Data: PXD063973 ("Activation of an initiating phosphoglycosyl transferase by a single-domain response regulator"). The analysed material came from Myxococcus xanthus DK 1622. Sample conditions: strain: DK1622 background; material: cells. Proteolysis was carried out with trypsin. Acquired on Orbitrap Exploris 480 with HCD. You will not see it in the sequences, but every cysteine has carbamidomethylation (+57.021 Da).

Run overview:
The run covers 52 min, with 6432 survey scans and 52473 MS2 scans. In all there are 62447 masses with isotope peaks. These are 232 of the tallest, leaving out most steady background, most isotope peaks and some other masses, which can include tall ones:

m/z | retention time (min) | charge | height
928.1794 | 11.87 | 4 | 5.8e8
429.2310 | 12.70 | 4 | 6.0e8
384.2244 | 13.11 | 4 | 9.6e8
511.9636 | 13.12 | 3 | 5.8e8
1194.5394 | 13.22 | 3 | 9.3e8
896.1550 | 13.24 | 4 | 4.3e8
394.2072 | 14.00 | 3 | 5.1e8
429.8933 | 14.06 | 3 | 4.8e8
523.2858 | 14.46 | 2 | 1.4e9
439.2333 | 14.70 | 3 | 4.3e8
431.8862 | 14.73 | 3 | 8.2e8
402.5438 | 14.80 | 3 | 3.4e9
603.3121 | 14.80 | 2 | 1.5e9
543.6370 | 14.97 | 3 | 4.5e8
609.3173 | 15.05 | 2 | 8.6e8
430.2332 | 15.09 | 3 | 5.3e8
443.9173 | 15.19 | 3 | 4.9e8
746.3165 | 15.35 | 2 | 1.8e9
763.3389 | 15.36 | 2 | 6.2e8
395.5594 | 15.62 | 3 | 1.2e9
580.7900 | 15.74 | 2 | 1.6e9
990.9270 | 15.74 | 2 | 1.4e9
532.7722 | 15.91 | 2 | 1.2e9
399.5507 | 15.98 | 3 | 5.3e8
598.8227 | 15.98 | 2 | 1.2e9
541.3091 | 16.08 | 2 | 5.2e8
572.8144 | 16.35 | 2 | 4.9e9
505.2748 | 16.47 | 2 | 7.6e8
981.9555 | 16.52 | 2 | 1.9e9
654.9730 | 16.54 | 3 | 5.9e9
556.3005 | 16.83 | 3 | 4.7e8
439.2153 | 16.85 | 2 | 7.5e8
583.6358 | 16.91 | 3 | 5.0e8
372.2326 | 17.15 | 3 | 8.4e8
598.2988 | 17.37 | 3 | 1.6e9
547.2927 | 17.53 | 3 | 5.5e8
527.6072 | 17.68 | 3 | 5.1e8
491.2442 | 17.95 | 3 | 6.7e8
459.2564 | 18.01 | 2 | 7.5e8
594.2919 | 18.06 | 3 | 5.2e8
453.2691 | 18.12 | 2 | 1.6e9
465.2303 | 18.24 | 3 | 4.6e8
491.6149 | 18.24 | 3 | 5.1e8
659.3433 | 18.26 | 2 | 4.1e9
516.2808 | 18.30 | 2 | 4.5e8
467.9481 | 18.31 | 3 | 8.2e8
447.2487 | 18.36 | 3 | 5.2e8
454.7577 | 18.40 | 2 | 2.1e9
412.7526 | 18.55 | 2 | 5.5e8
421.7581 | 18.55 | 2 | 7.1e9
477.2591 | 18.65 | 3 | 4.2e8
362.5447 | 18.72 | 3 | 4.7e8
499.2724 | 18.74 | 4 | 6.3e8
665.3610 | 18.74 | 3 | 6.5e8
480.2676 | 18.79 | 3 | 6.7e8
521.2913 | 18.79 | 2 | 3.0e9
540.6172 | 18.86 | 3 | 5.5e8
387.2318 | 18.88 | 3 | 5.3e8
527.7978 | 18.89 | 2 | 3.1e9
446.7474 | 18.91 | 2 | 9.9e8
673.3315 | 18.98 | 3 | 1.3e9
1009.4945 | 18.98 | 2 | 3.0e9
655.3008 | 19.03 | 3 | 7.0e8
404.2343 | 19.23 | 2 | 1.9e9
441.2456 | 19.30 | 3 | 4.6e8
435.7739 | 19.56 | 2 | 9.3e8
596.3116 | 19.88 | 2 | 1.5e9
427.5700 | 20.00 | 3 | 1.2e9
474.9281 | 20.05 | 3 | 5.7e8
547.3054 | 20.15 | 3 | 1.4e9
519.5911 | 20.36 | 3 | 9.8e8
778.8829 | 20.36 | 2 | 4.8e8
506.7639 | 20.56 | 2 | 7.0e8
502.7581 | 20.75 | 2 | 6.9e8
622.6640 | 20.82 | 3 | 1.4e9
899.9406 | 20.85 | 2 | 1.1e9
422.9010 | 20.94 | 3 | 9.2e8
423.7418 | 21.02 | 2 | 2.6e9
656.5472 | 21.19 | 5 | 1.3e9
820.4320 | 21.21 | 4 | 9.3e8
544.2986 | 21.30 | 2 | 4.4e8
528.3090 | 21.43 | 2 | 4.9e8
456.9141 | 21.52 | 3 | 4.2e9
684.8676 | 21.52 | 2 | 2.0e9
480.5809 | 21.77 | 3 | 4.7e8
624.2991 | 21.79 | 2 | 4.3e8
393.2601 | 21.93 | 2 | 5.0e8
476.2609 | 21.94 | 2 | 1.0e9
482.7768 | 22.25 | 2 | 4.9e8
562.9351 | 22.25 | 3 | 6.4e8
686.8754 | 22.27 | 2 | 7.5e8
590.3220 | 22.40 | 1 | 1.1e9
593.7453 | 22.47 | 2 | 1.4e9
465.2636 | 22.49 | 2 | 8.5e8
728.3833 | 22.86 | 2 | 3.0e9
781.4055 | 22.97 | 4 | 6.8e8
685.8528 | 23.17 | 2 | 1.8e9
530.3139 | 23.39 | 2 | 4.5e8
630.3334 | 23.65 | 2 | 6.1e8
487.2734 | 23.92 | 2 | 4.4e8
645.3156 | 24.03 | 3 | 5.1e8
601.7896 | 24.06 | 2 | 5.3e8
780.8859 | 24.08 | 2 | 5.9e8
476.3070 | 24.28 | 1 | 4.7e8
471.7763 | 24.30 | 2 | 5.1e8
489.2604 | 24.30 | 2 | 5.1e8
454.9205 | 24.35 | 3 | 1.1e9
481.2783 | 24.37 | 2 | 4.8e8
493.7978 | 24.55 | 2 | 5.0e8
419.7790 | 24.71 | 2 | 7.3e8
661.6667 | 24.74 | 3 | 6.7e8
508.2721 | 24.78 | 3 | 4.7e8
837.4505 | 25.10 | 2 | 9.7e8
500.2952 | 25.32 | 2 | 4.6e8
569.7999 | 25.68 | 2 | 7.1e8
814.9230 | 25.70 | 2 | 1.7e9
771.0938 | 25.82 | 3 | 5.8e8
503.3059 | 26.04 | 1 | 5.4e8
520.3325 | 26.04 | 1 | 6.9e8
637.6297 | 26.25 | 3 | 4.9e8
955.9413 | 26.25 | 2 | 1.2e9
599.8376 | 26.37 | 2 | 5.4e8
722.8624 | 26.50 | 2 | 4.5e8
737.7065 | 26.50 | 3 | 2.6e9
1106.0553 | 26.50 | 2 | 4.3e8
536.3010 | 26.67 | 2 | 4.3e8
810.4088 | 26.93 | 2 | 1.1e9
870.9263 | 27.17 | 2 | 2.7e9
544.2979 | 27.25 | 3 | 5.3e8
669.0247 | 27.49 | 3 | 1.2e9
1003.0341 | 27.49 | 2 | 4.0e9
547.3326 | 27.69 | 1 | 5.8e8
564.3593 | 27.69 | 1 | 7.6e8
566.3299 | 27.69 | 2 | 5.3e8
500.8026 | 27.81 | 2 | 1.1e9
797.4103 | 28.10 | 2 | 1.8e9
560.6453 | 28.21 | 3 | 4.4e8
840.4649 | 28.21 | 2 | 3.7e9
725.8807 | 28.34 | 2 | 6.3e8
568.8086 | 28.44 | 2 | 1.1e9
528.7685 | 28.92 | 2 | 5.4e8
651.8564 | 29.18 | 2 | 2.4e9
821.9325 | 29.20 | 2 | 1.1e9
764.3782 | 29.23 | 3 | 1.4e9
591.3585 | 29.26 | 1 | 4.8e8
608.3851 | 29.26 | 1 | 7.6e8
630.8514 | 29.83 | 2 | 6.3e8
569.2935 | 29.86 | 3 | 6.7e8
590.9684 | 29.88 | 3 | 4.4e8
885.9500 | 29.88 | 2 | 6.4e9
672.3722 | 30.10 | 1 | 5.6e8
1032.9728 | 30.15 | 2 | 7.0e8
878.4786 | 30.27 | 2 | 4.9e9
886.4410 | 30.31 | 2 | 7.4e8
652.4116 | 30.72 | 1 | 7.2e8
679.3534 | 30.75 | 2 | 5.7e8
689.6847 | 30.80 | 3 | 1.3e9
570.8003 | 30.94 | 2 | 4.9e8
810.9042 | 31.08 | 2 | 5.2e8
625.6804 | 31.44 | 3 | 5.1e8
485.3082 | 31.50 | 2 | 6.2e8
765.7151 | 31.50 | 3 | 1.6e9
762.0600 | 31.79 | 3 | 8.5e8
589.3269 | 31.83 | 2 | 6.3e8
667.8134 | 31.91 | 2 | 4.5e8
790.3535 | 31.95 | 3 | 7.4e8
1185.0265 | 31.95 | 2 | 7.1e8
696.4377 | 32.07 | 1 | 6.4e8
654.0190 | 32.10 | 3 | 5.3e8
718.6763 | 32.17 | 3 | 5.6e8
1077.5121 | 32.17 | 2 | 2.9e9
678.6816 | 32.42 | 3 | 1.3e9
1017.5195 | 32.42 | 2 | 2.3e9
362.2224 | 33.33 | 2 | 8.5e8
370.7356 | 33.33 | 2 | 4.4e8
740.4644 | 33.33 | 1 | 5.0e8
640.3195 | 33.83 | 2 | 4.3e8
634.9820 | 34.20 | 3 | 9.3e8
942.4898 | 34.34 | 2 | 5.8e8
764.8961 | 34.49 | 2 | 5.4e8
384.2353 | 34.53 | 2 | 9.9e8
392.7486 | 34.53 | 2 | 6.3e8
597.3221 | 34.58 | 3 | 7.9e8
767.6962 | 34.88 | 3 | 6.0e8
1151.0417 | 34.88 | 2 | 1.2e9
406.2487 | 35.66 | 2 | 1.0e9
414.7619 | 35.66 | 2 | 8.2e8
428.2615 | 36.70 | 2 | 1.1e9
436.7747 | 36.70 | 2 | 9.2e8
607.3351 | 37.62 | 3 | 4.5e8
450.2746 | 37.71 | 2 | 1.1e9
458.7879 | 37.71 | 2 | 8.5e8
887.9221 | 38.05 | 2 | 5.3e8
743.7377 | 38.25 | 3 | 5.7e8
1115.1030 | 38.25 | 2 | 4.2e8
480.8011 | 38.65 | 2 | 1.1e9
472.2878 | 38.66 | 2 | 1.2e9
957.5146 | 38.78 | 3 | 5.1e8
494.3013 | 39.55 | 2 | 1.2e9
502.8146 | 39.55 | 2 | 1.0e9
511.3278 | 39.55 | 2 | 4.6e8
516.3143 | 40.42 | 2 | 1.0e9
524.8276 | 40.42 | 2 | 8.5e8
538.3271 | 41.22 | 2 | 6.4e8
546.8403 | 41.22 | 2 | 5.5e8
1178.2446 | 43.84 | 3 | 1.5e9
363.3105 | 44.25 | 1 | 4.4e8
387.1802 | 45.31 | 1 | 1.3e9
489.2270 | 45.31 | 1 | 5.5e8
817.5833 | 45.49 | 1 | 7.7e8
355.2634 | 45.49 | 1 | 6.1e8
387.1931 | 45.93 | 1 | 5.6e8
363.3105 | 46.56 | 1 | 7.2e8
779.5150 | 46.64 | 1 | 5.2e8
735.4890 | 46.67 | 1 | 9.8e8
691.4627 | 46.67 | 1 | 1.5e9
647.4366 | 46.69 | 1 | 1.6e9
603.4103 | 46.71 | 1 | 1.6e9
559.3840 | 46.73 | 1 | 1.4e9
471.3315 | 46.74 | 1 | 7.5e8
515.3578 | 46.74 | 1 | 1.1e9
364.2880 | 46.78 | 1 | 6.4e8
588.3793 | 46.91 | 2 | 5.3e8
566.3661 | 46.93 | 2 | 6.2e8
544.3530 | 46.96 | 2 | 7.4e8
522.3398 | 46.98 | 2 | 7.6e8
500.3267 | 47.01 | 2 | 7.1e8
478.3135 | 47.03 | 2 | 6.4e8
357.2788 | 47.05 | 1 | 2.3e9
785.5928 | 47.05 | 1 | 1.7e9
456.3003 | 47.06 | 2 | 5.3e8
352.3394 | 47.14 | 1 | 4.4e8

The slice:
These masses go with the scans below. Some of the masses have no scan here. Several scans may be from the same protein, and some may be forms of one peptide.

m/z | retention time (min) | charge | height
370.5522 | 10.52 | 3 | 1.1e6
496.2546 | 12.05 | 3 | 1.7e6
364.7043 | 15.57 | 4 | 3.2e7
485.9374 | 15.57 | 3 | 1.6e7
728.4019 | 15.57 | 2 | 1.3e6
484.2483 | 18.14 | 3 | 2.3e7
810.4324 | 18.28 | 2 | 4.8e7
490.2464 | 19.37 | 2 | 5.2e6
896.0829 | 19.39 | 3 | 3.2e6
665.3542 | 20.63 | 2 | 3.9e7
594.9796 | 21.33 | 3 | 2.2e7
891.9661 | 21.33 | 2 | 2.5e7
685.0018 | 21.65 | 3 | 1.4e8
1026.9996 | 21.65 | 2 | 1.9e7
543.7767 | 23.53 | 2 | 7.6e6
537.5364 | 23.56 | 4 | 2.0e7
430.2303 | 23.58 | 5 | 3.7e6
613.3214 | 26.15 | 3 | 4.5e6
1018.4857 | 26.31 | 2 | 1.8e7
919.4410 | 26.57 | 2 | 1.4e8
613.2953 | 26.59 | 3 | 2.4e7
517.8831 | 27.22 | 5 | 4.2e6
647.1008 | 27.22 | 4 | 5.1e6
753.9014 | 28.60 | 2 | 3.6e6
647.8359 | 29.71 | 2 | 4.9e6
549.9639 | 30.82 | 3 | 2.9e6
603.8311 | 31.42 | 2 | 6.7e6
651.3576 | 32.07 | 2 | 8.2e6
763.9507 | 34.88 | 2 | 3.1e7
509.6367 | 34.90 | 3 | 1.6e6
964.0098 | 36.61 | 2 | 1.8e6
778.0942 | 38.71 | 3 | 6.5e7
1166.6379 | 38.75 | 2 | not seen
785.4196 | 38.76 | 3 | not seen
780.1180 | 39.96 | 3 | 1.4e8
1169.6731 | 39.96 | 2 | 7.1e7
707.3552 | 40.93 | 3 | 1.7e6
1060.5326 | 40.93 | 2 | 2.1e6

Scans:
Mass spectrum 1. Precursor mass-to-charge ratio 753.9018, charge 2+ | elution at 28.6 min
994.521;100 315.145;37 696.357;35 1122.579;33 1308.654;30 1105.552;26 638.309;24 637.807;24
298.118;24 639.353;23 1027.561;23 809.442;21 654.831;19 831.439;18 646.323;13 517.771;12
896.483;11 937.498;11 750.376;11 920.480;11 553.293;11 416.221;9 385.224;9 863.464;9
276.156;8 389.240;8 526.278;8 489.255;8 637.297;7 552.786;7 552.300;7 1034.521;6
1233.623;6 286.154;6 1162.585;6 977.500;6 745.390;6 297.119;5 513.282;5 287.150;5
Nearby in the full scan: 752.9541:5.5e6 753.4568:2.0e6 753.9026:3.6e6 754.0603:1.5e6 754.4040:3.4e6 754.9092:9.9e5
Peptide matches:
* VVWQGQLGSYLEK, probability 99%
From: Glycine--tRNA ligase beta subunit (glyS, Q1D7R9)
Fragment matches:
mz,ion
276.156,y2
389.240,y3
552.300,y4
696.357,y6
809.442,y7
937.498,y8
994.521,y9
1122.579,y10
1308.654,y11
654.831,y11++
385.224,b3
513.282,b4
920.480,y8-NH3
977.500,y9-NH3
489.255,y9-NH3++
1105.552,y10-NH3
552.786,y10-H2O++
646.323,y11-NH3++
745.390,prec-NH3++
286.154,internal VW
287.150,internal WQ-CO
315.145,internal WQ

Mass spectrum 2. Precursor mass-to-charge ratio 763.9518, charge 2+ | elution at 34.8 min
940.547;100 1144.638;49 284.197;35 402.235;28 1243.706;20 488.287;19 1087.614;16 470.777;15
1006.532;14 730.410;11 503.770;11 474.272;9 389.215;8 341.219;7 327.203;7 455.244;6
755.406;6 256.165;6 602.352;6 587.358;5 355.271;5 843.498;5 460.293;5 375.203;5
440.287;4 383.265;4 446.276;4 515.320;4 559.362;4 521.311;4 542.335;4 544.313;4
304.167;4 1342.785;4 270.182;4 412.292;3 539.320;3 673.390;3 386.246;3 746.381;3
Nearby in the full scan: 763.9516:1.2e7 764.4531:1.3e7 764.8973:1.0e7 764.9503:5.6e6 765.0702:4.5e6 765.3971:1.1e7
Peptide matches:
* IAVVGFPLGASLPSAK, probability 99%
From: Deoxyribose-phosphate aldolase (deoC, A0A7Y4IIG1)
Fragment matches:
mz,ion
402.235,y4
515.320,y5
602.352,y6
673.390,y7
730.410,y8
843.498,y9
940.547,y10
470.777,y10++
1087.614,y11
544.313,y11++
1144.638,y12
1243.706,y13
1342.785,y14
284.197,b3
383.265,b4
440.287,b5
587.358,b6
355.271,a4
412.292,a5
559.362,a6
256.165,internal VVG
270.182,internal AVV
304.167,internal VGF
327.203,internal AVVG
539.320,internal PLGASL

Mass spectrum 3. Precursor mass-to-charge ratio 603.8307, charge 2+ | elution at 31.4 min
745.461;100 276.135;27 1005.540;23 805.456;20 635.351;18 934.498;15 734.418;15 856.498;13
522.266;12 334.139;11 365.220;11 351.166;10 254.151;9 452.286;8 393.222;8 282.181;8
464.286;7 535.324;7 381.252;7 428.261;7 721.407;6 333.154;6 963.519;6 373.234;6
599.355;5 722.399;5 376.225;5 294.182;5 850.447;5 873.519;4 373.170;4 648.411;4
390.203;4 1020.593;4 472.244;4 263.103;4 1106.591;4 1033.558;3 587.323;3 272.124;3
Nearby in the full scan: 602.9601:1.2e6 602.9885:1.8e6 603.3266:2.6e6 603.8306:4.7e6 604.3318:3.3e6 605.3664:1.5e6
Peptide matches:
* ADFQPLAVAFK, probability 99%
From: Glycine--tRNA ligase beta subunit (glyS, Q1D7R9)
Fragment matches:
mz,ion
294.182,y2
365.220,y3
464.286,y4
535.324,y5
648.411,y6
745.461,y7
373.234,y7++
873.519,y8
1020.593,y9
334.139,b3
856.498,y8-NH3
263.103,internal DF
276.135,internal FQ
282.181,internal PLA
381.252,internal PLAV
452.286,internal PLAVA
599.355,internal PLAVAF

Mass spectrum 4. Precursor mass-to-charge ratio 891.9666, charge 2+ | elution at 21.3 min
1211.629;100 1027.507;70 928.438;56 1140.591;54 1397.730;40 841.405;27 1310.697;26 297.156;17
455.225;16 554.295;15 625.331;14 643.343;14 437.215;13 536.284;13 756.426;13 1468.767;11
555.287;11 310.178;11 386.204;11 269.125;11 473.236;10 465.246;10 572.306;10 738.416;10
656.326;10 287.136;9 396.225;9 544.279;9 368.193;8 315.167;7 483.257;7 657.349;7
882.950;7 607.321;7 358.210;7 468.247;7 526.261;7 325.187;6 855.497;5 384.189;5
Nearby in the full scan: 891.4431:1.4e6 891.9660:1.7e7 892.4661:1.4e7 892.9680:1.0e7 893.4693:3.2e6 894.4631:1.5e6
Peptide matches:
* VGASASVAIVSGQTSSAKY, probability 99%
From: a variant or close relative of Deoxyribose-phosphate aldolase (deoC, A0A7Y4IIG1)
Fragment matches:
mz,ion
310.178,y2
468.247,y4
656.326,y6
841.405,y8
928.438,y9
1027.507,y10
1140.591,y11
1211.629,y12
1310.697,y13
1397.730,y14
1468.767,y15
315.167,b4
386.204,b5
473.236,b6
572.306,b7
643.343,b8
756.426,b9
855.497,b10
297.156,b4-H2O
368.193,b5-H2O
455.225,b6-H2O
554.295,b7-H2O
625.331,b8-H2O
738.416,b9-H2O
358.210,a5
269.125,internal GQT-H2O
287.136,internal GQT

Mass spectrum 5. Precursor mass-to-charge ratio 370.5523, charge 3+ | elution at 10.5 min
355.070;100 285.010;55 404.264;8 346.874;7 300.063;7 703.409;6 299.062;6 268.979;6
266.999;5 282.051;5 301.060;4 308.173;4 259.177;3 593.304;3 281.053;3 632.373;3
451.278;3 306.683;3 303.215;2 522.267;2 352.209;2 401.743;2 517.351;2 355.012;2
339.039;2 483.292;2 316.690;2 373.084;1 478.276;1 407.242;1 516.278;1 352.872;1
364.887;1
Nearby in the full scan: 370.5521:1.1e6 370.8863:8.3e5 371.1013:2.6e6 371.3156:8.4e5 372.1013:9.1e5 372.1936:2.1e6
Peptide matches:
* AHVVADITKR, probability 99%
From: Glycine--tRNA ligase beta subunit (glyS, Q1D7R9)
Fragment matches:
mz,ion
303.215,y2
404.264,y3
517.351,y4
259.177,y4++
632.373,y5
316.690,y5++
703.409,y6
352.209,y6++
401.743,y7++
451.278,y8++
346.874,y9+++
308.173,b3
407.242,b4
478.276,b5
593.304,b6

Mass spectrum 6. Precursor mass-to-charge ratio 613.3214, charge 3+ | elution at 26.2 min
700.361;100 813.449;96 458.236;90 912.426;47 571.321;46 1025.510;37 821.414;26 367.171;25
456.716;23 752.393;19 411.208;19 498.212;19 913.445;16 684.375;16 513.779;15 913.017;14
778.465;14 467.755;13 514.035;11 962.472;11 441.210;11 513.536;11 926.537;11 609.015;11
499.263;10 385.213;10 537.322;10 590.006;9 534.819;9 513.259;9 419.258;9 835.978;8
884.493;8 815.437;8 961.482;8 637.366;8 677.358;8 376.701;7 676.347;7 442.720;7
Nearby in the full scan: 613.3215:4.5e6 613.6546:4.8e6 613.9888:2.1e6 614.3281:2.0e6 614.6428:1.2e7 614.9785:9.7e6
Peptide matches:
* NPKPTVDCIIELPGER, probability 90%
From: Hydrolase, NUDIX family (MXAN_2568, Q1D986)
Fragment matches:
mz,ion
458.236,y4
571.321,y5
700.361,y6
813.449,y7
926.537,y8
637.366,b6
752.393,b7
376.701,b7++
912.426,b8
456.716,b8++
1025.510,b9
513.259,b9++
441.210,y4-NH3

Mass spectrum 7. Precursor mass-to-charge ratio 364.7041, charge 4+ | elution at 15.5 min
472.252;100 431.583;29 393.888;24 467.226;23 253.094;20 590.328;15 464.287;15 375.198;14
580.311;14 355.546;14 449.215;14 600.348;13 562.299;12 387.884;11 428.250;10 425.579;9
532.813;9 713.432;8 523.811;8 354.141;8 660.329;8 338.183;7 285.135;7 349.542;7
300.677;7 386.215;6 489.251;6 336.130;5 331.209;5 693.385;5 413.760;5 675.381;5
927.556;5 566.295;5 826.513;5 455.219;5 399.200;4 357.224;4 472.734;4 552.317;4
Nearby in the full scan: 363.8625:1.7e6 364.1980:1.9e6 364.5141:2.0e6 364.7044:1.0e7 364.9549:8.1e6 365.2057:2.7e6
Peptide matches:
* YIDHTLLKPEAR, probability 99%
From: Deoxyribose-phosphate aldolase (deoC, A0A7Y4IIG1)
Fragment matches:
mz,ion
375.198,y3
472.252,y4
600.348,y5
300.677,y5++
713.432,y6
357.224,y6++
826.513,y7
413.760,y7++
927.556,y8
464.287,y8++
532.813,y9++
355.546,y9+++
590.328,y10++
393.888,y10+++
431.583,y11+++
455.219,y4-NH3
523.811,y9-H2O++
253.094,internal DH
336.130,internal DHT-H2O
354.141,internal DHT
467.226,internal IDHT

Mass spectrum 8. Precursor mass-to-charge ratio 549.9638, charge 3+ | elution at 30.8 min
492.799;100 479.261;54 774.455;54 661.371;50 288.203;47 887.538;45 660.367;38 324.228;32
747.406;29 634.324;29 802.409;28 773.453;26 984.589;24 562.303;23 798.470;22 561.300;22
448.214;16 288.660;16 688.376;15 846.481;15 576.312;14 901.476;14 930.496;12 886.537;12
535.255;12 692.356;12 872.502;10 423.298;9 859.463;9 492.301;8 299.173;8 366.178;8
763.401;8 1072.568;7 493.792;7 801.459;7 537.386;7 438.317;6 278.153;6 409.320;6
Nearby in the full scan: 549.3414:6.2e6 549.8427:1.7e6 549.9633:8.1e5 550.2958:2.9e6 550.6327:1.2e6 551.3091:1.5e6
Peptide matches:
* HLDLPPEVLVQEMK, probability 99%
From: Glycine--tRNA ligase beta subunit (glyS, Q1D7R9)
Fragment matches:
mz,ion
278.153,y2
535.255,y4
634.324,y5
747.406,y6
846.481,y7
1072.568,y9
366.178,b3
479.261,b4
576.312,b5
288.660,b5++
802.409,b7
901.476,b8
Further peaks fit a co-eluting peptide: IPLIVLSADR, charge 2, m/z 548.84; its peaks: b3 324.228, y4 448.214, y5 561.300, y6 660.367, y7 773.453, y8 886.537

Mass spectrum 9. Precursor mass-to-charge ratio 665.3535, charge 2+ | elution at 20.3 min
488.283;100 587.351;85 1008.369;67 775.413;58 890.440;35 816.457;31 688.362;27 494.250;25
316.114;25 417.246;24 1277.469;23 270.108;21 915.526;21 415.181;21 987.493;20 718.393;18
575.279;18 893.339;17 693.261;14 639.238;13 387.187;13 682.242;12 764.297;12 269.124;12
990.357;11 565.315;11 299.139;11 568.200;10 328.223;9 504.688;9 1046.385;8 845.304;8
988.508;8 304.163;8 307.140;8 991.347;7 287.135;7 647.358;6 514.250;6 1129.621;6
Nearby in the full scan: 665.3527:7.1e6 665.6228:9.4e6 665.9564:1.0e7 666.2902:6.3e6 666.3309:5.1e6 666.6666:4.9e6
Peptide matches:
* AEDVVKLAEEAR, probability 99%
From: Deoxyribose-phosphate aldolase (deoC, A0A7Y4IIG1)
Fragment matches:
mz,ion
575.279,y5
688.362,y6
816.457,y7
915.526,y8
1129.621,y10
565.315,y10++
316.114,b3
415.181,b4
514.250,b5
387.187,a4
Further peaks fit a co-eluting peptide: YYNHDAEDPDGMVALER, charge 3, m/z 665.62; its peaks: y2 304.163, y3 417.246, y4 488.283, y5 587.351, b5 693.261, y6 718.393, b6 764.297, y7 775.413, y8 890.440, b7 893.339, y9 987.493, b8 1008.369, b11 1277.469

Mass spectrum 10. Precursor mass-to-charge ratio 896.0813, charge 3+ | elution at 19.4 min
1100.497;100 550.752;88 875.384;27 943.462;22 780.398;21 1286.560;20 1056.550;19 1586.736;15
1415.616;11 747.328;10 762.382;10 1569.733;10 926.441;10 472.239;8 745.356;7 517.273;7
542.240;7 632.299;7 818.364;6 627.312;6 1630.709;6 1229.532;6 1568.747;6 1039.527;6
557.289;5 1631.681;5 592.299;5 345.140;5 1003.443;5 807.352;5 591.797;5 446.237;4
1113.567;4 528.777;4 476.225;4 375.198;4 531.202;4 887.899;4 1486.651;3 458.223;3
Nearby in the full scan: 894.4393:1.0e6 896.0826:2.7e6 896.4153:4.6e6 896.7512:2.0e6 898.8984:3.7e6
Peptide matches:
* QHNISTVYIGSAEGEPQGADDAAEAR, probability 99%
From: Hydrolase, NUDIX family (MXAN_2568, Q1D986)
Fragment matches:
mz,ion
375.198,y3
446.237,y4
517.273,y5
632.299,y6
747.328,y7
818.364,y8
875.384,y9
1003.443,y10
1100.497,y11
550.752,y11++
1229.532,y12
1286.560,y13
1415.616,y14
1486.651,y15
1630.709,y17
780.398,b7
943.462,b8
472.239,b8++
1056.550,b9
528.777,b9++
1113.567,b10
557.289,b10++
1586.736,b15
542.240,y11-NH3++
476.225,b4-NH3
762.382,b7-H2O
926.441,b8-NH3
1039.527,b9-NH3
591.797,b11-H2O++
627.312,b12-H2O++
1568.747,b15-H2O
1569.733,b15-NH3
345.140,internal GSAE
592.299,b11-H2O++ isotope

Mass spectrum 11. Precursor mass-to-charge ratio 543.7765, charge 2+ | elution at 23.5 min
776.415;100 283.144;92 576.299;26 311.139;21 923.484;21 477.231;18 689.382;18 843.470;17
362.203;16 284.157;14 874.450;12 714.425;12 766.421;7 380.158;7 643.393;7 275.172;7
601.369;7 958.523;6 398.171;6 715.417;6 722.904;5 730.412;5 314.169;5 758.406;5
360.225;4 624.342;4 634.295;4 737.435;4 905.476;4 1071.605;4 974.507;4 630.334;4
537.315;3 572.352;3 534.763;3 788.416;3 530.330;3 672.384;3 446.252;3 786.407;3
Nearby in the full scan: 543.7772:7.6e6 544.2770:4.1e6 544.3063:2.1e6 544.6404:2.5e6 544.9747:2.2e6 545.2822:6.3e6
Peptide matches:
* YFSLVDSAGK, probability 99%
From: Glycine--tRNA ligase beta subunit (glyS, Q1D7R9)
Fragment matches:
mz,ion
275.172,y3
362.203,y4
477.231,y5
576.299,y6
689.382,y7
776.415,y8
923.484,y9
311.139,b2
398.171,b3
758.406,y8-H2O
905.476,y9-H2O
380.158,b3-H2O
283.144,a2

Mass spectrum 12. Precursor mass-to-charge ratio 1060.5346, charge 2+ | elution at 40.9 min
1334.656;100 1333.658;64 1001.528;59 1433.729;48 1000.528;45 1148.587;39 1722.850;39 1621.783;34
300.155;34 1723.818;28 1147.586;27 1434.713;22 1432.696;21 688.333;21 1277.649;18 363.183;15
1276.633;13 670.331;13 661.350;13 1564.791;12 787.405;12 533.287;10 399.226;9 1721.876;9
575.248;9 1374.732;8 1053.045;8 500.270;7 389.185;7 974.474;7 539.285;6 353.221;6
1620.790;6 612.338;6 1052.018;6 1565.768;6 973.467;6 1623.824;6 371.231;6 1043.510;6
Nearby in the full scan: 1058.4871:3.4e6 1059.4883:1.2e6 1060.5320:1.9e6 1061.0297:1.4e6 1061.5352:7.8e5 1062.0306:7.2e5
Peptide matches:
* ADLVTGMVGEFPELQGIMGR, probability 99%
From: Glycine--tRNA ligase beta subunit (glyS, Q1D7R9)
Fragment matches:
mz,ion
363.183,y3
533.287,y5
661.350,y6
1000.528,y9
1147.586,y10
1276.633,y11
1333.658,y12
1620.790,y15
300.155,b3
399.226,b4
500.270,b5
688.333,b7
787.405,b8
973.467,b10
539.285,b6-H2O
670.331,b7-H2O
371.231,a4
1052.018,prec-NH3++
389.185,internal VTGM
974.474,b10 isotope
1334.656,y12 isotope

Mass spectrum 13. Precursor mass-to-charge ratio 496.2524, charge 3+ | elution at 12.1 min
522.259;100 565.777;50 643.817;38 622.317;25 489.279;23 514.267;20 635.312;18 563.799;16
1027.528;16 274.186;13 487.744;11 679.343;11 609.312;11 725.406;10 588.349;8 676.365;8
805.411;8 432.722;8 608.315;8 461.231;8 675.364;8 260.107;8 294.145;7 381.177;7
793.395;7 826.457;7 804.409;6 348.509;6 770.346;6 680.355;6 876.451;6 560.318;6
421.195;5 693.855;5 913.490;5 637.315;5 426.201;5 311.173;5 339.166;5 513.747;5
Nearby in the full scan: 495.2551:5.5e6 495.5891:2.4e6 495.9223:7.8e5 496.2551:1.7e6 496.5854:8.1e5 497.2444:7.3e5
Peptide matches:
* TVCVNSTHVATAAR, probability 99%
From: Deoxyribose-phosphate aldolase (deoC, A0A7Y4IIG1)
Fragment matches:
mz,ion
489.279,y5
588.349,y6
725.406,y7
826.457,y8
913.490,y9
1027.528,y10
514.267,y10++
563.799,y11++
643.817,y12++
635.312,y12-NH3++

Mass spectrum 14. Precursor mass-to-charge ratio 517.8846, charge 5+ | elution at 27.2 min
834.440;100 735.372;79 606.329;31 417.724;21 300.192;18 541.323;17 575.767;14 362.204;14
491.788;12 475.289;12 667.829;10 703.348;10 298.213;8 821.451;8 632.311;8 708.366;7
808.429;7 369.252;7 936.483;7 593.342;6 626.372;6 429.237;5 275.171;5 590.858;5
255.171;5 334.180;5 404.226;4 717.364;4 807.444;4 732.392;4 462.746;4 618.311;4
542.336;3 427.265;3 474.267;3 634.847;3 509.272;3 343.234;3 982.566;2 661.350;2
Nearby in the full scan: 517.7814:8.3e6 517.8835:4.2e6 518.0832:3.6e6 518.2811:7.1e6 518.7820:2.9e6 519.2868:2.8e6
Peptide matches:
* AHDYALVHQDIAAVVEASRPVPVK, probability 90%
From: Deoxyribose-phosphate aldolase (deoC, A0A7Y4IIG1)
Fragment matches:
mz,ion
343.234,y3
427.265,y8++
982.566,y9
491.788,y9++
541.323,y10++
590.858,y11++
626.372,y12++
575.767,b10++
632.311,b11++
667.829,b12++
703.348,b13++
Further peaks fit a co-eluting peptide: SLVEMLSAGK, charge 2, m/z 517.78; its peaks: y3 275.171, b3 300.192, y4 362.204, b4 429.237, y5 475.289, y6 606.329, y7 735.372, y8 834.440

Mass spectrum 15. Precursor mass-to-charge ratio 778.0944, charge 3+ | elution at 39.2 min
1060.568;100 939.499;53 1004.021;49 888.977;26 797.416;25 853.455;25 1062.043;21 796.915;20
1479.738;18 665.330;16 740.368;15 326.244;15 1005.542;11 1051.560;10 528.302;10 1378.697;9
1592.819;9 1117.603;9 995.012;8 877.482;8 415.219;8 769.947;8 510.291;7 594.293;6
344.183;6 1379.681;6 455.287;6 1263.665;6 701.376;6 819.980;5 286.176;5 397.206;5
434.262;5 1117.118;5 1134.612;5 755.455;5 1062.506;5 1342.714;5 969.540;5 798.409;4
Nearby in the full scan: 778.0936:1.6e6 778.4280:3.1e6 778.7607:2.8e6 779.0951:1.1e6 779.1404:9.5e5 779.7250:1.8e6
Peptide matches:
* VILETALLTDEEKVIACSLSK, probability 99%
From: Deoxyribose-phosphate aldolase (deoC, A0A7Y4IIG1)
Fragment matches:
mz,ion
434.262,y4
594.293,y5
665.330,y6
877.482,y8
1134.612,y10
1263.665,y11
1378.697,y12
1479.738,y13
740.368,y13++
1592.819,y14
796.915,y14++
853.455,y15++
888.977,y16++
939.499,y17++
1004.021,y18++
1060.568,y19++
326.244,b3
455.287,b4
1117.603,y10-NH3
995.012,y18-H2O++
1051.560,y19-H2O++
286.176,internal TAL
344.183,internal LET
415.219,internal LETA
797.416,y14++ isotope

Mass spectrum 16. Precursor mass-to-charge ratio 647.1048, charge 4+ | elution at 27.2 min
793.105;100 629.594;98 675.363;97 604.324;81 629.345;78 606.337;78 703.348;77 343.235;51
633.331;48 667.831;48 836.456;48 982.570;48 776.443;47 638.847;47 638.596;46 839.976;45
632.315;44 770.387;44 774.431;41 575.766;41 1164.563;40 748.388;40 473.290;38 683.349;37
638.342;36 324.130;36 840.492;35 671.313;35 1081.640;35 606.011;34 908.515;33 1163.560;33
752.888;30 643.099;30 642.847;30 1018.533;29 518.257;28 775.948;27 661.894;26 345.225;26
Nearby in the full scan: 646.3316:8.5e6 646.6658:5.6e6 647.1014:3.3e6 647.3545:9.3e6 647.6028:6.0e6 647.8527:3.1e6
The same neutral mass as scan 14, at another charge and at about the same time. Shared peaks include that scan's b10++, b11++, b12++, b13++, y3 and y9.
Peptide matches:
* AHDYALVHQDIAAVVEASRPVPVK, probability 90%
From: Deoxyribose-phosphate aldolase (deoC, A0A7Y4IIG1)
Fragment matches:
mz,ion
343.235,y3
982.570,y9
1081.640,y10
661.894,y13++
775.948,y15++
839.976,y16++
908.515,y17++
606.011,y17+++
793.105,y22+++
629.345,y23++++
324.130,b3
671.313,b6
770.387,b7
518.257,b9++
575.766,b10++
632.315,b11++
667.831,b12++
703.348,b13++
752.888,b14++
748.388,b21+++
642.847,prec-NH3++++
629.594,y23++++ isotope
643.099,prec-NH3++++ isotope
776.443,y15++ isotope
Further peaks fit a co-eluting peptide: GKANVYPMTAEVAMQLGR, charge 3, m/z 646.00; its peaks: y3 345.225, y5 604.324, y6 675.363, y7 774.431

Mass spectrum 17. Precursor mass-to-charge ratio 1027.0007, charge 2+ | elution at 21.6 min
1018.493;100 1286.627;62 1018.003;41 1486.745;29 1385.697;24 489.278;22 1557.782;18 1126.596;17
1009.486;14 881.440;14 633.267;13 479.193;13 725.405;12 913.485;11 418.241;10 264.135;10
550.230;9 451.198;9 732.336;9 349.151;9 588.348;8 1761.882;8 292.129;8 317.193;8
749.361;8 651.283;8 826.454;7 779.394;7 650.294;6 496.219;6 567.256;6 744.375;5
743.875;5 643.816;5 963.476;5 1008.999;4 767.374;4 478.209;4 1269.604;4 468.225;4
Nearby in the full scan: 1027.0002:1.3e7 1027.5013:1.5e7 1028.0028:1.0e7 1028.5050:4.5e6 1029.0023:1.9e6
Against scan 13, the neutral mass is about 566.25 Da heavier. Shared peaks include that scan's y5, y6, y7, y8, y9 and y12++.
Peptide matches:
* QYGFATVCVNSTHVATAAR, probability 99%
From: Deoxyribose-phosphate aldolase (deoC, A0A7Y4IIG1)
Fragment matches:
mz,ion
317.193,y3
418.241,y4
489.278,y5
588.348,y6
725.405,y7
826.454,y8
913.485,y9
1126.596,y11
1286.627,y12
643.816,y12++
1385.697,y13
1486.745,y14
743.875,y14++
1557.782,y15
779.394,y15++
1761.882,y17
881.440,y17++
292.129,b2
349.151,b3
496.219,b4
567.256,b5
767.374,b7
1269.604,y12-NH3
478.209,b4-H2O
479.193,b4-NH3
550.230,b5-NH3
650.294,b6-H2O
651.283,b6-NH3
749.361,b7-H2O
264.135,a2
468.225,a4
1018.003,prec-H2O++
1018.493,prec-NH3++
744.375,y14++ isotope

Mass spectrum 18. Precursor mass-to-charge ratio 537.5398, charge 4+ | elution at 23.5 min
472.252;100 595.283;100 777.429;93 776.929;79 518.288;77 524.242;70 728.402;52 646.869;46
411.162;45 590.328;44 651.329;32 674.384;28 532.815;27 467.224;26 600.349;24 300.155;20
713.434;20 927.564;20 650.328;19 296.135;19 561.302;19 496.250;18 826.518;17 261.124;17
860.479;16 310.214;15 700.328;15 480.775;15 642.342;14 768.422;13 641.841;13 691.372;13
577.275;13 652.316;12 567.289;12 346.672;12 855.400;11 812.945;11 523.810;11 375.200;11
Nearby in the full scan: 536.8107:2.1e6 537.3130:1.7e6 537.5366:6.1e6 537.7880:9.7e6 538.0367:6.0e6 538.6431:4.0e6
Relative to scan 7, the neutral mass is about 691.34 Da heavier. The peaks in common include that scan's y3, y4, y5, y6, y7, y8, y9++ and y10++.
Peptide matches:
* SHADLAPYIDHTLLKPEAR, probability 90%
From: Deoxyribose-phosphate aldolase (deoC, A0A7Y4IIG1)
Fragment matches:
mz,ion
375.200,y3
472.252,y4
600.349,y5
713.434,y6
826.518,y7
927.564,y8
532.815,y9++
590.328,y10++
646.869,y11++
728.402,y12++
776.929,y13++
518.288,y13+++
296.135,b3
411.162,b4
524.242,b5
595.283,b6
346.672,b7++
855.400,b8
523.810,y9-H2O++
768.422,y13-NH3++
860.479,y15-NH3++
577.275,b6-H2O
496.250,a5
567.289,a6
261.124,internal PY
300.155,internal ADL
467.224,internal IDHT
777.429,y13++ isotope

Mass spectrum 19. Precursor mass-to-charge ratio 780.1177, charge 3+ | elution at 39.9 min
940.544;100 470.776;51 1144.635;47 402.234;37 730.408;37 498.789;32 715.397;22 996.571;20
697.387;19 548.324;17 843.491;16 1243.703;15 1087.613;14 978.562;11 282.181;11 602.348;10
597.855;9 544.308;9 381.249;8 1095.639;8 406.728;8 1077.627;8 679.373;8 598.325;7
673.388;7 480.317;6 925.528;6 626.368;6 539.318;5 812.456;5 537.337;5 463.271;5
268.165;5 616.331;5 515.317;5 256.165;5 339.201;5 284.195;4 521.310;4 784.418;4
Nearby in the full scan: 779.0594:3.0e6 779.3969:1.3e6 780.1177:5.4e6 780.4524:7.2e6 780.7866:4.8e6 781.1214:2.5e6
Relative to scan 2, the neutral mass is about 811.44 Da heavier. The peaks in common include that scan's y8, y9, y10, y10++, y11, y11++, y12 and y13. Moved by the same mass: that scan's b3 to 1095.639 (b12 here).
Peptide matches:
* VLAGSSTVPIAVVGFPLGASLPSAK, probability 99%
From: a variant or close relative of Deoxyribose-phosphate aldolase (deoC, A0A7Y4IIG1)
Fragment matches:
mz,ion
402.234,y4
515.317,y5
602.348,y6
673.388,y7
730.408,y8
843.491,y9
940.544,y10
470.776,y10++
1087.613,y11
544.308,y11++
1144.635,y12
1243.703,y13
284.195,b3
616.331,b7
715.397,b8
812.456,b9
925.528,b10
996.571,b11
1095.639,b12
697.387,b8-H2O
978.562,b11-H2O
1077.627,b12-H2O
256.165,internal VVG
268.165,internal PLG
282.181,internal PIA
339.201,internal PLGA
381.249,internal VPIA
480.317,internal PIAVV
537.337,internal PIAVVG
539.318,internal PLGASL

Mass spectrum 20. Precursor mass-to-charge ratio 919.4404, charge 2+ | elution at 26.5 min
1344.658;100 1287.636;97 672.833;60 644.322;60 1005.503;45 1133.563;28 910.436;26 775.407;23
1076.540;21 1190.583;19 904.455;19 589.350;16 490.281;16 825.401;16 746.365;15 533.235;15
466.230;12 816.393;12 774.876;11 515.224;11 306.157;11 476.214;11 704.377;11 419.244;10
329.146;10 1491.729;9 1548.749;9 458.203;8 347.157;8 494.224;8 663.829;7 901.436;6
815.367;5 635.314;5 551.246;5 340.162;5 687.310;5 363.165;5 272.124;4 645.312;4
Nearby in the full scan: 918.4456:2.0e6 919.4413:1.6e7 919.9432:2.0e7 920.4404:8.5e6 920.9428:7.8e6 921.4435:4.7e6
Peptide matches:
* TSTGFGPGGATEADVALMR, probability 99%
From: Deoxyribose-phosphate aldolase (deoC, A0A7Y4IIG1)
Fragment matches:
mz,ion
306.157,y2
419.244,y3
490.281,y4
589.350,y5
704.377,y6
775.407,y7
904.455,y8
1005.503,y9
1076.540,y10
1133.563,y11
1190.583,y12
1287.636,y13
644.322,y13++
1344.658,y14
672.833,y14++
1491.729,y15
746.365,y15++
1548.749,y16
774.876,y16++
825.401,y17++
347.157,b4
494.224,b5
551.246,b6
635.314,y13-H2O++
663.829,y14-H2O++
816.393,y17-H2O++
272.124,b3-H2O
329.146,b4-H2O
476.214,b5-H2O
533.235,b6-H2O
687.310,b8-H2O
815.367,b10-H2O
466.230,a5
910.436,prec-H2O++
363.165,internal TGFG

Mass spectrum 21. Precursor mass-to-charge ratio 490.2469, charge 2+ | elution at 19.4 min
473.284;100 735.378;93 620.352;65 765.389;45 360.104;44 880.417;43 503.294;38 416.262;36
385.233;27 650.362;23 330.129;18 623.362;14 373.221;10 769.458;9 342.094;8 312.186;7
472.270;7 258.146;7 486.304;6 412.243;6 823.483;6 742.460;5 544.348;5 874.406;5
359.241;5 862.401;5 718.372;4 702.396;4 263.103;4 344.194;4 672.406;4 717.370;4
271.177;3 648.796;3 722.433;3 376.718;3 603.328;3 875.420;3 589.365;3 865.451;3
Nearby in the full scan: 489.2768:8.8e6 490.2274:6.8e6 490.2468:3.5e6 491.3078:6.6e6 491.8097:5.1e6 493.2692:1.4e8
Peptide matches:
* VDDFSGALR, probability 99%
From: Glycine--tRNA ligase beta subunit (glyS, Q1D7R9)
Fragment matches:
mz,ion
359.241,y3
416.262,y4
503.294,y5
650.362,y6
765.389,y7
880.417,y8
330.129,b3
271.177,y2-NH3
862.401,y8-H2O
Further peaks fit a co-eluting peptide: DEDFGGLAR, charge 2, m/z 490.23; its peaks: b3 360.104, y5 473.284, y6 620.352, y7 735.378

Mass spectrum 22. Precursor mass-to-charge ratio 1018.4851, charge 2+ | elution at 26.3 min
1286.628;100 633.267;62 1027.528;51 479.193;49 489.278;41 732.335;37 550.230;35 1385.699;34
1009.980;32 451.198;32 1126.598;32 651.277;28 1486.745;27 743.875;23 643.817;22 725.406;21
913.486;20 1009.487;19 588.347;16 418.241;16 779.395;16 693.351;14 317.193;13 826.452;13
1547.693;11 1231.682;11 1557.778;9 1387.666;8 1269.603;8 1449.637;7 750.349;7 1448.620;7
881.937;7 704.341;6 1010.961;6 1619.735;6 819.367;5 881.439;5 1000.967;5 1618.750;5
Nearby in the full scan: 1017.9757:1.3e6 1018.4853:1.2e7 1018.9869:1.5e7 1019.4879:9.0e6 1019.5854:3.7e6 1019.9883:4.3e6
Relative to scan 17, this peptide measures about 17.03 Da lighter. The peaks in common include scan 17's y12, y12++, y13, y14, y14++, y15, y15++ and y17++. Moved by the same mass: scan 17's b4 to 479.193, b5 to 550.230, b7 to 750.349.
Peptide matches:
* [Gln->pyro-Glu]-QYGFATVCVNSTHVATAAR, probability 99%
From: Deoxyribose-phosphate aldolase (deoC, A0A7Y4IIG1)
Fragment matches:
mz,ion
317.193,y3
418.241,y4
489.278,y5
588.347,y6
725.406,y7
826.452,y8
913.486,y9
1027.528,y10
1126.598,y11
1286.628,y12
643.817,y12++
1385.699,y13
693.351,y13++
1486.745,y14
743.875,y14++
1557.778,y15
779.395,y15++
881.439,y17++
479.193,b4
550.230,b5
651.277,b6
750.349,b7
1448.620,b13
1547.693,b14
1269.603,y12-NH3
633.267,b6-H2O
732.335,b7-H2O
451.198,a4
1009.487,prec-H2O++
1009.980,prec-NH3++
881.937,y17++ isotope

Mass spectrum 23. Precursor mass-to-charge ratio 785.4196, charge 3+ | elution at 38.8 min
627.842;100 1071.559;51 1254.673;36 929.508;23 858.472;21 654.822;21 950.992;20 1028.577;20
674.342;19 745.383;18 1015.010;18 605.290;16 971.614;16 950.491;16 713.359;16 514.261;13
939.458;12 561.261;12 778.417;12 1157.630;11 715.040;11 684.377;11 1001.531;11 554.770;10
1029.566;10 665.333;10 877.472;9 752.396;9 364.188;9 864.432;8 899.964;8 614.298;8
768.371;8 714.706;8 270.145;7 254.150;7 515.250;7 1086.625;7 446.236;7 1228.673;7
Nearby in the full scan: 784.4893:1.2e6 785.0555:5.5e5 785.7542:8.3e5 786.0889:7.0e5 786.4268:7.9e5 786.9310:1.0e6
Peptide matches:
* VILETALLTDEEKVIACSLSK with a sodium ion in place of a proton (+21.982 Da) (unlocalised), probability 40%
From: Deoxyribose-phosphate aldolase (deoC, A0A7Y4IIG1), if the peptide is right
Fragment matches:
mz,ion
665.333,y6
778.417,y7
877.472,y8
864.432,y15++
899.964,y16++
950.491,y17++
1015.010,y18++
1071.559,y19++
714.706,y19+++
752.396,y20+++
715.040,y19+++ isotope
950.992,y17++ isotope

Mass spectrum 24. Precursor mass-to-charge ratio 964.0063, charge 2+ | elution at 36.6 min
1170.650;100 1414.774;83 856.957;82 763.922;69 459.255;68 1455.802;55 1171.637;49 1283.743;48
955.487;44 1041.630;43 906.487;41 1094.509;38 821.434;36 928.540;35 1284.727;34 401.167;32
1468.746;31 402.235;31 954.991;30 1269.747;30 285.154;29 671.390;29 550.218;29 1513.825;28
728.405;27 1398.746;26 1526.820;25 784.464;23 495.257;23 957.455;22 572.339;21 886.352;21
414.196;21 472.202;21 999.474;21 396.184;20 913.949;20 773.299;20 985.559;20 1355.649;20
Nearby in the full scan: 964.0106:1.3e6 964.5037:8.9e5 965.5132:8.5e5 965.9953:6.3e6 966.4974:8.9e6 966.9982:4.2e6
Peptide matches:
* DVADAGEDIIKEVLGPSAK, probability 99%
From: Glycine--tRNA ligase beta subunit (glyS, Q1D7R9)
Fragment matches:
mz,ion
402.235,y4
459.255,y5
572.339,y6
928.540,y9
1041.630,y10
1269.747,y12
1455.802,y14
728.405,y14++
1526.820,y15
763.922,y15++
821.434,y16++
856.957,y17++
906.487,y18++
401.167,b4
472.202,b5
773.299,b8
999.474,b10
1355.649,b13
1468.746,b14
954.991,prec-H2O++
955.487,prec-NH3++
Further peaks fit a co-eluting peptide: EVGQVMLGQVDGLALEIR, charge 2, m/z 964.02; its peaks: b4 414.196, y9 985.559, y11 1170.650, y13 1414.774

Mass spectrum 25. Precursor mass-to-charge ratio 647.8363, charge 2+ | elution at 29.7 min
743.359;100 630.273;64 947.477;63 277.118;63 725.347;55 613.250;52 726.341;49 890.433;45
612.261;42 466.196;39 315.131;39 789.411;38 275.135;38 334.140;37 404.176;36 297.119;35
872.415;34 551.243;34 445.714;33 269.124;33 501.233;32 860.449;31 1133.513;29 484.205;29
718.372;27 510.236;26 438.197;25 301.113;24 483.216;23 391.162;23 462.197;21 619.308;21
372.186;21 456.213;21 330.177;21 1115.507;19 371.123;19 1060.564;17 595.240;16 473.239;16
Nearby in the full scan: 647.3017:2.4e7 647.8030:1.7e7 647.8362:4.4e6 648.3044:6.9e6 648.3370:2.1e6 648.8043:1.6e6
Peptide matches:
* FSLSAAVDESLR, probability 99%
From: Glycine--tRNA ligase beta subunit (glyS, Q1D7R9)
Fragment matches:
mz,ion
619.308,y5
718.372,y6
789.411,y7
860.449,y8
947.477,y9
1060.564,y10
330.177,b3-H2O
Further peaks fit a co-eluting peptide: QGDSIELFEGGAA, charge 2, m/z 647.30; its peaks: y4 275.135, b3 301.113, y5 404.176, b5 501.233, y6 551.243, b6 630.273, b7 743.359, b11 1133.513

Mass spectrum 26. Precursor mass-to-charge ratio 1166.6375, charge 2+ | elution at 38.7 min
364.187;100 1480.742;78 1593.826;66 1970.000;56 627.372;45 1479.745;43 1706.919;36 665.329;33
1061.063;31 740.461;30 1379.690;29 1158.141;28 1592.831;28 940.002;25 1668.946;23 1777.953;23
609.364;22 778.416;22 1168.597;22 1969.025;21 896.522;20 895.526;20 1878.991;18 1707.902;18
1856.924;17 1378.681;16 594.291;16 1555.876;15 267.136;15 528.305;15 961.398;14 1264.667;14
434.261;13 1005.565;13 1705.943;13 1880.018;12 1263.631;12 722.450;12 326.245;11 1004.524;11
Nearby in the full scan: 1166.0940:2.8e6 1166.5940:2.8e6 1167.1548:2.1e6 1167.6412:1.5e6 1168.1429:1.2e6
Same neutral mass as scan 15, in a different charge state and at about the same time. Recurring here: that scan's b3, y4, y5, y6, y12, y13 and y14.
Peptide matches:
* VILETALLTDEEKVIACSLSK, probability 99%
From: Deoxyribose-phosphate aldolase (deoC, A0A7Y4IIG1)
Fragment matches:
mz,ion
434.261,y4
594.291,y5
665.329,y6
778.416,y7
1005.565,y9
1378.681,y12
1479.745,y13
1592.831,y14
326.245,b3
627.372,b6
740.461,b7
609.364,b6-H2O
722.450,b7-H2O
1969.025,b18-NH3
1158.141,prec-NH3++

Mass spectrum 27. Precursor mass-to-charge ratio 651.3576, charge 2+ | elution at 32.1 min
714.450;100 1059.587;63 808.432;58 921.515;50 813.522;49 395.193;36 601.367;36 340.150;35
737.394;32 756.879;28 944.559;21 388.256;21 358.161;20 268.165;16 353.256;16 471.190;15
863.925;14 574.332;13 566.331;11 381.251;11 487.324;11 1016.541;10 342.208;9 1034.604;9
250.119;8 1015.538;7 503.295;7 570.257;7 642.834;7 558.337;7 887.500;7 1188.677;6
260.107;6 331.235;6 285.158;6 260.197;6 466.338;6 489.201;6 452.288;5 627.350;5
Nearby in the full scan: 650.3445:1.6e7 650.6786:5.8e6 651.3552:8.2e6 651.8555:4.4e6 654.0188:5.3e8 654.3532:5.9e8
Peptide matches:
* EIDMVLNVGALK, probability 99%
From: Deoxyribose-phosphate aldolase (deoC, A0A7Y4IIG1)
Fragment matches:
mz,ion
260.197,y2
331.235,y3
388.256,y4
487.324,y5
601.367,y6
714.450,y7
813.522,y8
944.559,y9
1059.587,y10
358.161,b3
489.201,b4
340.150,b3-H2O
471.190,b4-H2O
570.257,b5-H2O

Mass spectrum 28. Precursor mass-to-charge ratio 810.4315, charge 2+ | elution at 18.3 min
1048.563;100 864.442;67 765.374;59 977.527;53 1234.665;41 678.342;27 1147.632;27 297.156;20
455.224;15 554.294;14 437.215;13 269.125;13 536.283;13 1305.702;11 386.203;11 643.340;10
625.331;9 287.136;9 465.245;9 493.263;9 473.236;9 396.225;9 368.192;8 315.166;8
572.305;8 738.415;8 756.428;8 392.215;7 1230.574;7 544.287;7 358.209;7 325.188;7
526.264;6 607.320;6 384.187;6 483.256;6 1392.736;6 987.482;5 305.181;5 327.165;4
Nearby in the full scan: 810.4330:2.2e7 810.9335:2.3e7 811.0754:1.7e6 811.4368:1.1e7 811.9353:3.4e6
Compared with scan 4, this peptide measures about 163.07 Da lighter. The peaks in common include scan 4's b4, b5, b6, b7, b8 and b9. Shifted by that mass: scan 4's y4 to 305.181 (y3 here), y6 to 493.263 (y5 here), y8 to 678.342 (y7 here), y9 to 765.374 (y8 here), y10 to 864.442 (y9 here).
Peptide matches:
* VGASASVAIVSGQTSSAK, probability 99%
From: a variant or close relative of Deoxyribose-phosphate aldolase (deoC, A0A7Y4IIG1)
Fragment matches:
mz,ion
305.181,y3
392.215,y4
493.263,y5
678.342,y7
765.374,y8
864.442,y9
977.527,y10
1048.563,y11
1147.632,y12
1234.665,y13
1305.702,y14
1392.736,y15
315.166,b4
386.203,b5
473.236,b6
572.305,b7
643.340,b8
756.428,b9
297.156,b4-H2O
368.192,b5-H2O
455.224,b6-H2O
554.294,b7-H2O
625.331,b8-H2O
738.415,b9-H2O
358.209,a5
269.125,internal GQT-H2O
287.136,internal GQT

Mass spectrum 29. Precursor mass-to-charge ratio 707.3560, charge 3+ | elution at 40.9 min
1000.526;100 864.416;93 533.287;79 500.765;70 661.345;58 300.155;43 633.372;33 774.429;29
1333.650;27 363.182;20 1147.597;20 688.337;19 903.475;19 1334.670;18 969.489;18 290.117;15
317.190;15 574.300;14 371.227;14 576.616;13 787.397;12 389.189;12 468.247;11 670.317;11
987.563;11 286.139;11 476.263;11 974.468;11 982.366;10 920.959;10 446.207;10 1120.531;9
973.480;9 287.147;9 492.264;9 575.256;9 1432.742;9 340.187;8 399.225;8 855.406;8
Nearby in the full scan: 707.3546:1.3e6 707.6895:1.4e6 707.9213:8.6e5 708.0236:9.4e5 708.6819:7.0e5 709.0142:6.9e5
The same neutral mass as scan 12, at another charge and at about the same time. Recurring here: that scan's b8, b10, y3, y5, y6, y9, y10 and y12.
Peptide matches:
* ADLVTGMVGEFPELQGIMGR, probability 99%
From: Glycine--tRNA ligase beta subunit (glyS, Q1D7R9)
Fragment matches:
mz,ion
363.182,y3
476.263,y4
533.287,y5
661.345,y6
774.429,y7
903.475,y8
1000.526,y9
500.765,y9++
1147.597,y10
574.300,y10++
1333.650,y12
1432.742,y13
300.155,b3
399.225,b4
688.337,b7
787.397,b8
973.480,b10
1120.531,b11
670.317,b7-H2O
371.227,a4
286.139,internal VGE
290.117,internal TGM
340.187,internal PEL
389.189,internal VTGM
468.247,internal PELQ

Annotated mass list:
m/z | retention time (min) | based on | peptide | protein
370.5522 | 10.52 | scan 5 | AHVVADITKR | glyS
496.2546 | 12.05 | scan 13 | TVCVNSTHVATAAR | deoC
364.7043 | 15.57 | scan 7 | YIDHTLLKPEAR | deoC
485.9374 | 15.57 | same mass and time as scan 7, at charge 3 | YIDHTLLKPEAR | deoC
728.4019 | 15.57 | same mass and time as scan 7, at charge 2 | YIDHTLLKPEAR | deoC
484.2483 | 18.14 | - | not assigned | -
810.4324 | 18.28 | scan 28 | VGASASVAIVSGQTSSAK | a variant or close relative of deoC
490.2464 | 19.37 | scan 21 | VDDFSGALR | glyS
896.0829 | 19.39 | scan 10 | QHNISTVYIGSAEGEPQGADDAAEAR | Hydrolase, NUDIX family (Q1D986)
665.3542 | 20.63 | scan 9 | AEDVVKLAEEAR | deoC
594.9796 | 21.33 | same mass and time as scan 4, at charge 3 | VGASASVAIVSGQTSSAKY | a variant or close relative of deoC
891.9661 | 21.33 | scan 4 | VGASASVAIVSGQTSSAKY | a variant or close relative of deoC
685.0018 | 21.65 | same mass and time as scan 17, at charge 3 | QYGFATVCVNSTHVATAAR | deoC
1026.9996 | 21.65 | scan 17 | QYGFATVCVNSTHVATAAR | deoC
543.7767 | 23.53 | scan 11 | YFSLVDSAGK | glyS
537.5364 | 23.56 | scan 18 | SHADLAPYIDHTLLKPEAR | deoC
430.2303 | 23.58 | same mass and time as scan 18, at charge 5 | SHADLAPYIDHTLLKPEAR | deoC
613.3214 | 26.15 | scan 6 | NPKPTVDCIIELPGER | Hydrolase, NUDIX family (Q1D986)
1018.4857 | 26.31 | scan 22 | [Gln->pyro-Glu]-QYGFATVCVNSTHVATAAR | deoC
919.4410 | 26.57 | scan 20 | TSTGFGPGGATEADVALMR | deoC
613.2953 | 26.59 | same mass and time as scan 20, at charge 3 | TSTGFGPGGATEADVALMR | deoC
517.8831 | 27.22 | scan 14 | AHDYALVHQDIAAVVEASRPVPVK | deoC
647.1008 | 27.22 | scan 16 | AHDYALVHQDIAAVVEASRPVPVK | deoC
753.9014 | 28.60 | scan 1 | VVWQGQLGSYLEK | glyS
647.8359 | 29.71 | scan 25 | FSLSAAVDESLR | glyS
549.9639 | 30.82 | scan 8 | HLDLPPEVLVQEMK | glyS
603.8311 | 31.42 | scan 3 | ADFQPLAVAFK | glyS
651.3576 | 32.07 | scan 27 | EIDMVLNVGALK | deoC
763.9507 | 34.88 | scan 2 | IAVVGFPLGASLPSAK | deoC
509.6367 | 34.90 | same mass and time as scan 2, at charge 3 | IAVVGFPLGASLPSAK | deoC
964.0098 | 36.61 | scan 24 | DVADAGEDIIKEVLGPSAK | glyS
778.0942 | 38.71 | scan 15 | VILETALLTDEEKVIACSLSK | deoC
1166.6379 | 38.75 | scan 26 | VILETALLTDEEKVIACSLSK | deoC
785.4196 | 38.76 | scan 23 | VILETALLTDEEKVIACSLSK + a sodium ion in place of a proton (+21.982 Da) (site open) (only a guess) | deoC, if the peptide is right
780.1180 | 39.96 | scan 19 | VLAGSSTVPIAVVGFPLGASLPSAK | a variant or close relative of deoC
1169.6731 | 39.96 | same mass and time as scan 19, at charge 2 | VLAGSSTVPIAVVGFPLGASLPSAK | a variant or close relative of deoC
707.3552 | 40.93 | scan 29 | ADLVTGMVGEFPELQGIMGR | glyS
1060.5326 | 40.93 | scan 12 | ADLVTGMVGEFPELQGIMGR | glyS

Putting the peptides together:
- Scans 1, 3, 5, 8, 11, 12, 21, 24, 25 and 29: 9 peptides of Glycine--tRNA ligase beta subunit (glyS, Q1D7R9). These scans cover residues 59-77, 211-220, 267-280, 285-294, 350-362, 395-414, 498-509, 580-590 and 638-646 of its 703 residues.
- Scans 2, 4, 7, 9, 13, 14, 15, 16, 17, 18, 19, 20, 22, 26, 27 and 28: 13 peptides of Deoxyribose-phosphate aldolase (deoC, A0A7Y4IIG1) or of its close relatives. Scan 23 may belong here too.
- Scans 6 and 10: 2 peptides of Hydrolase, NUDIX family (MXAN_2568, Q1D986). These scans cover residues 6-21 and 81-106 of its 140 residues.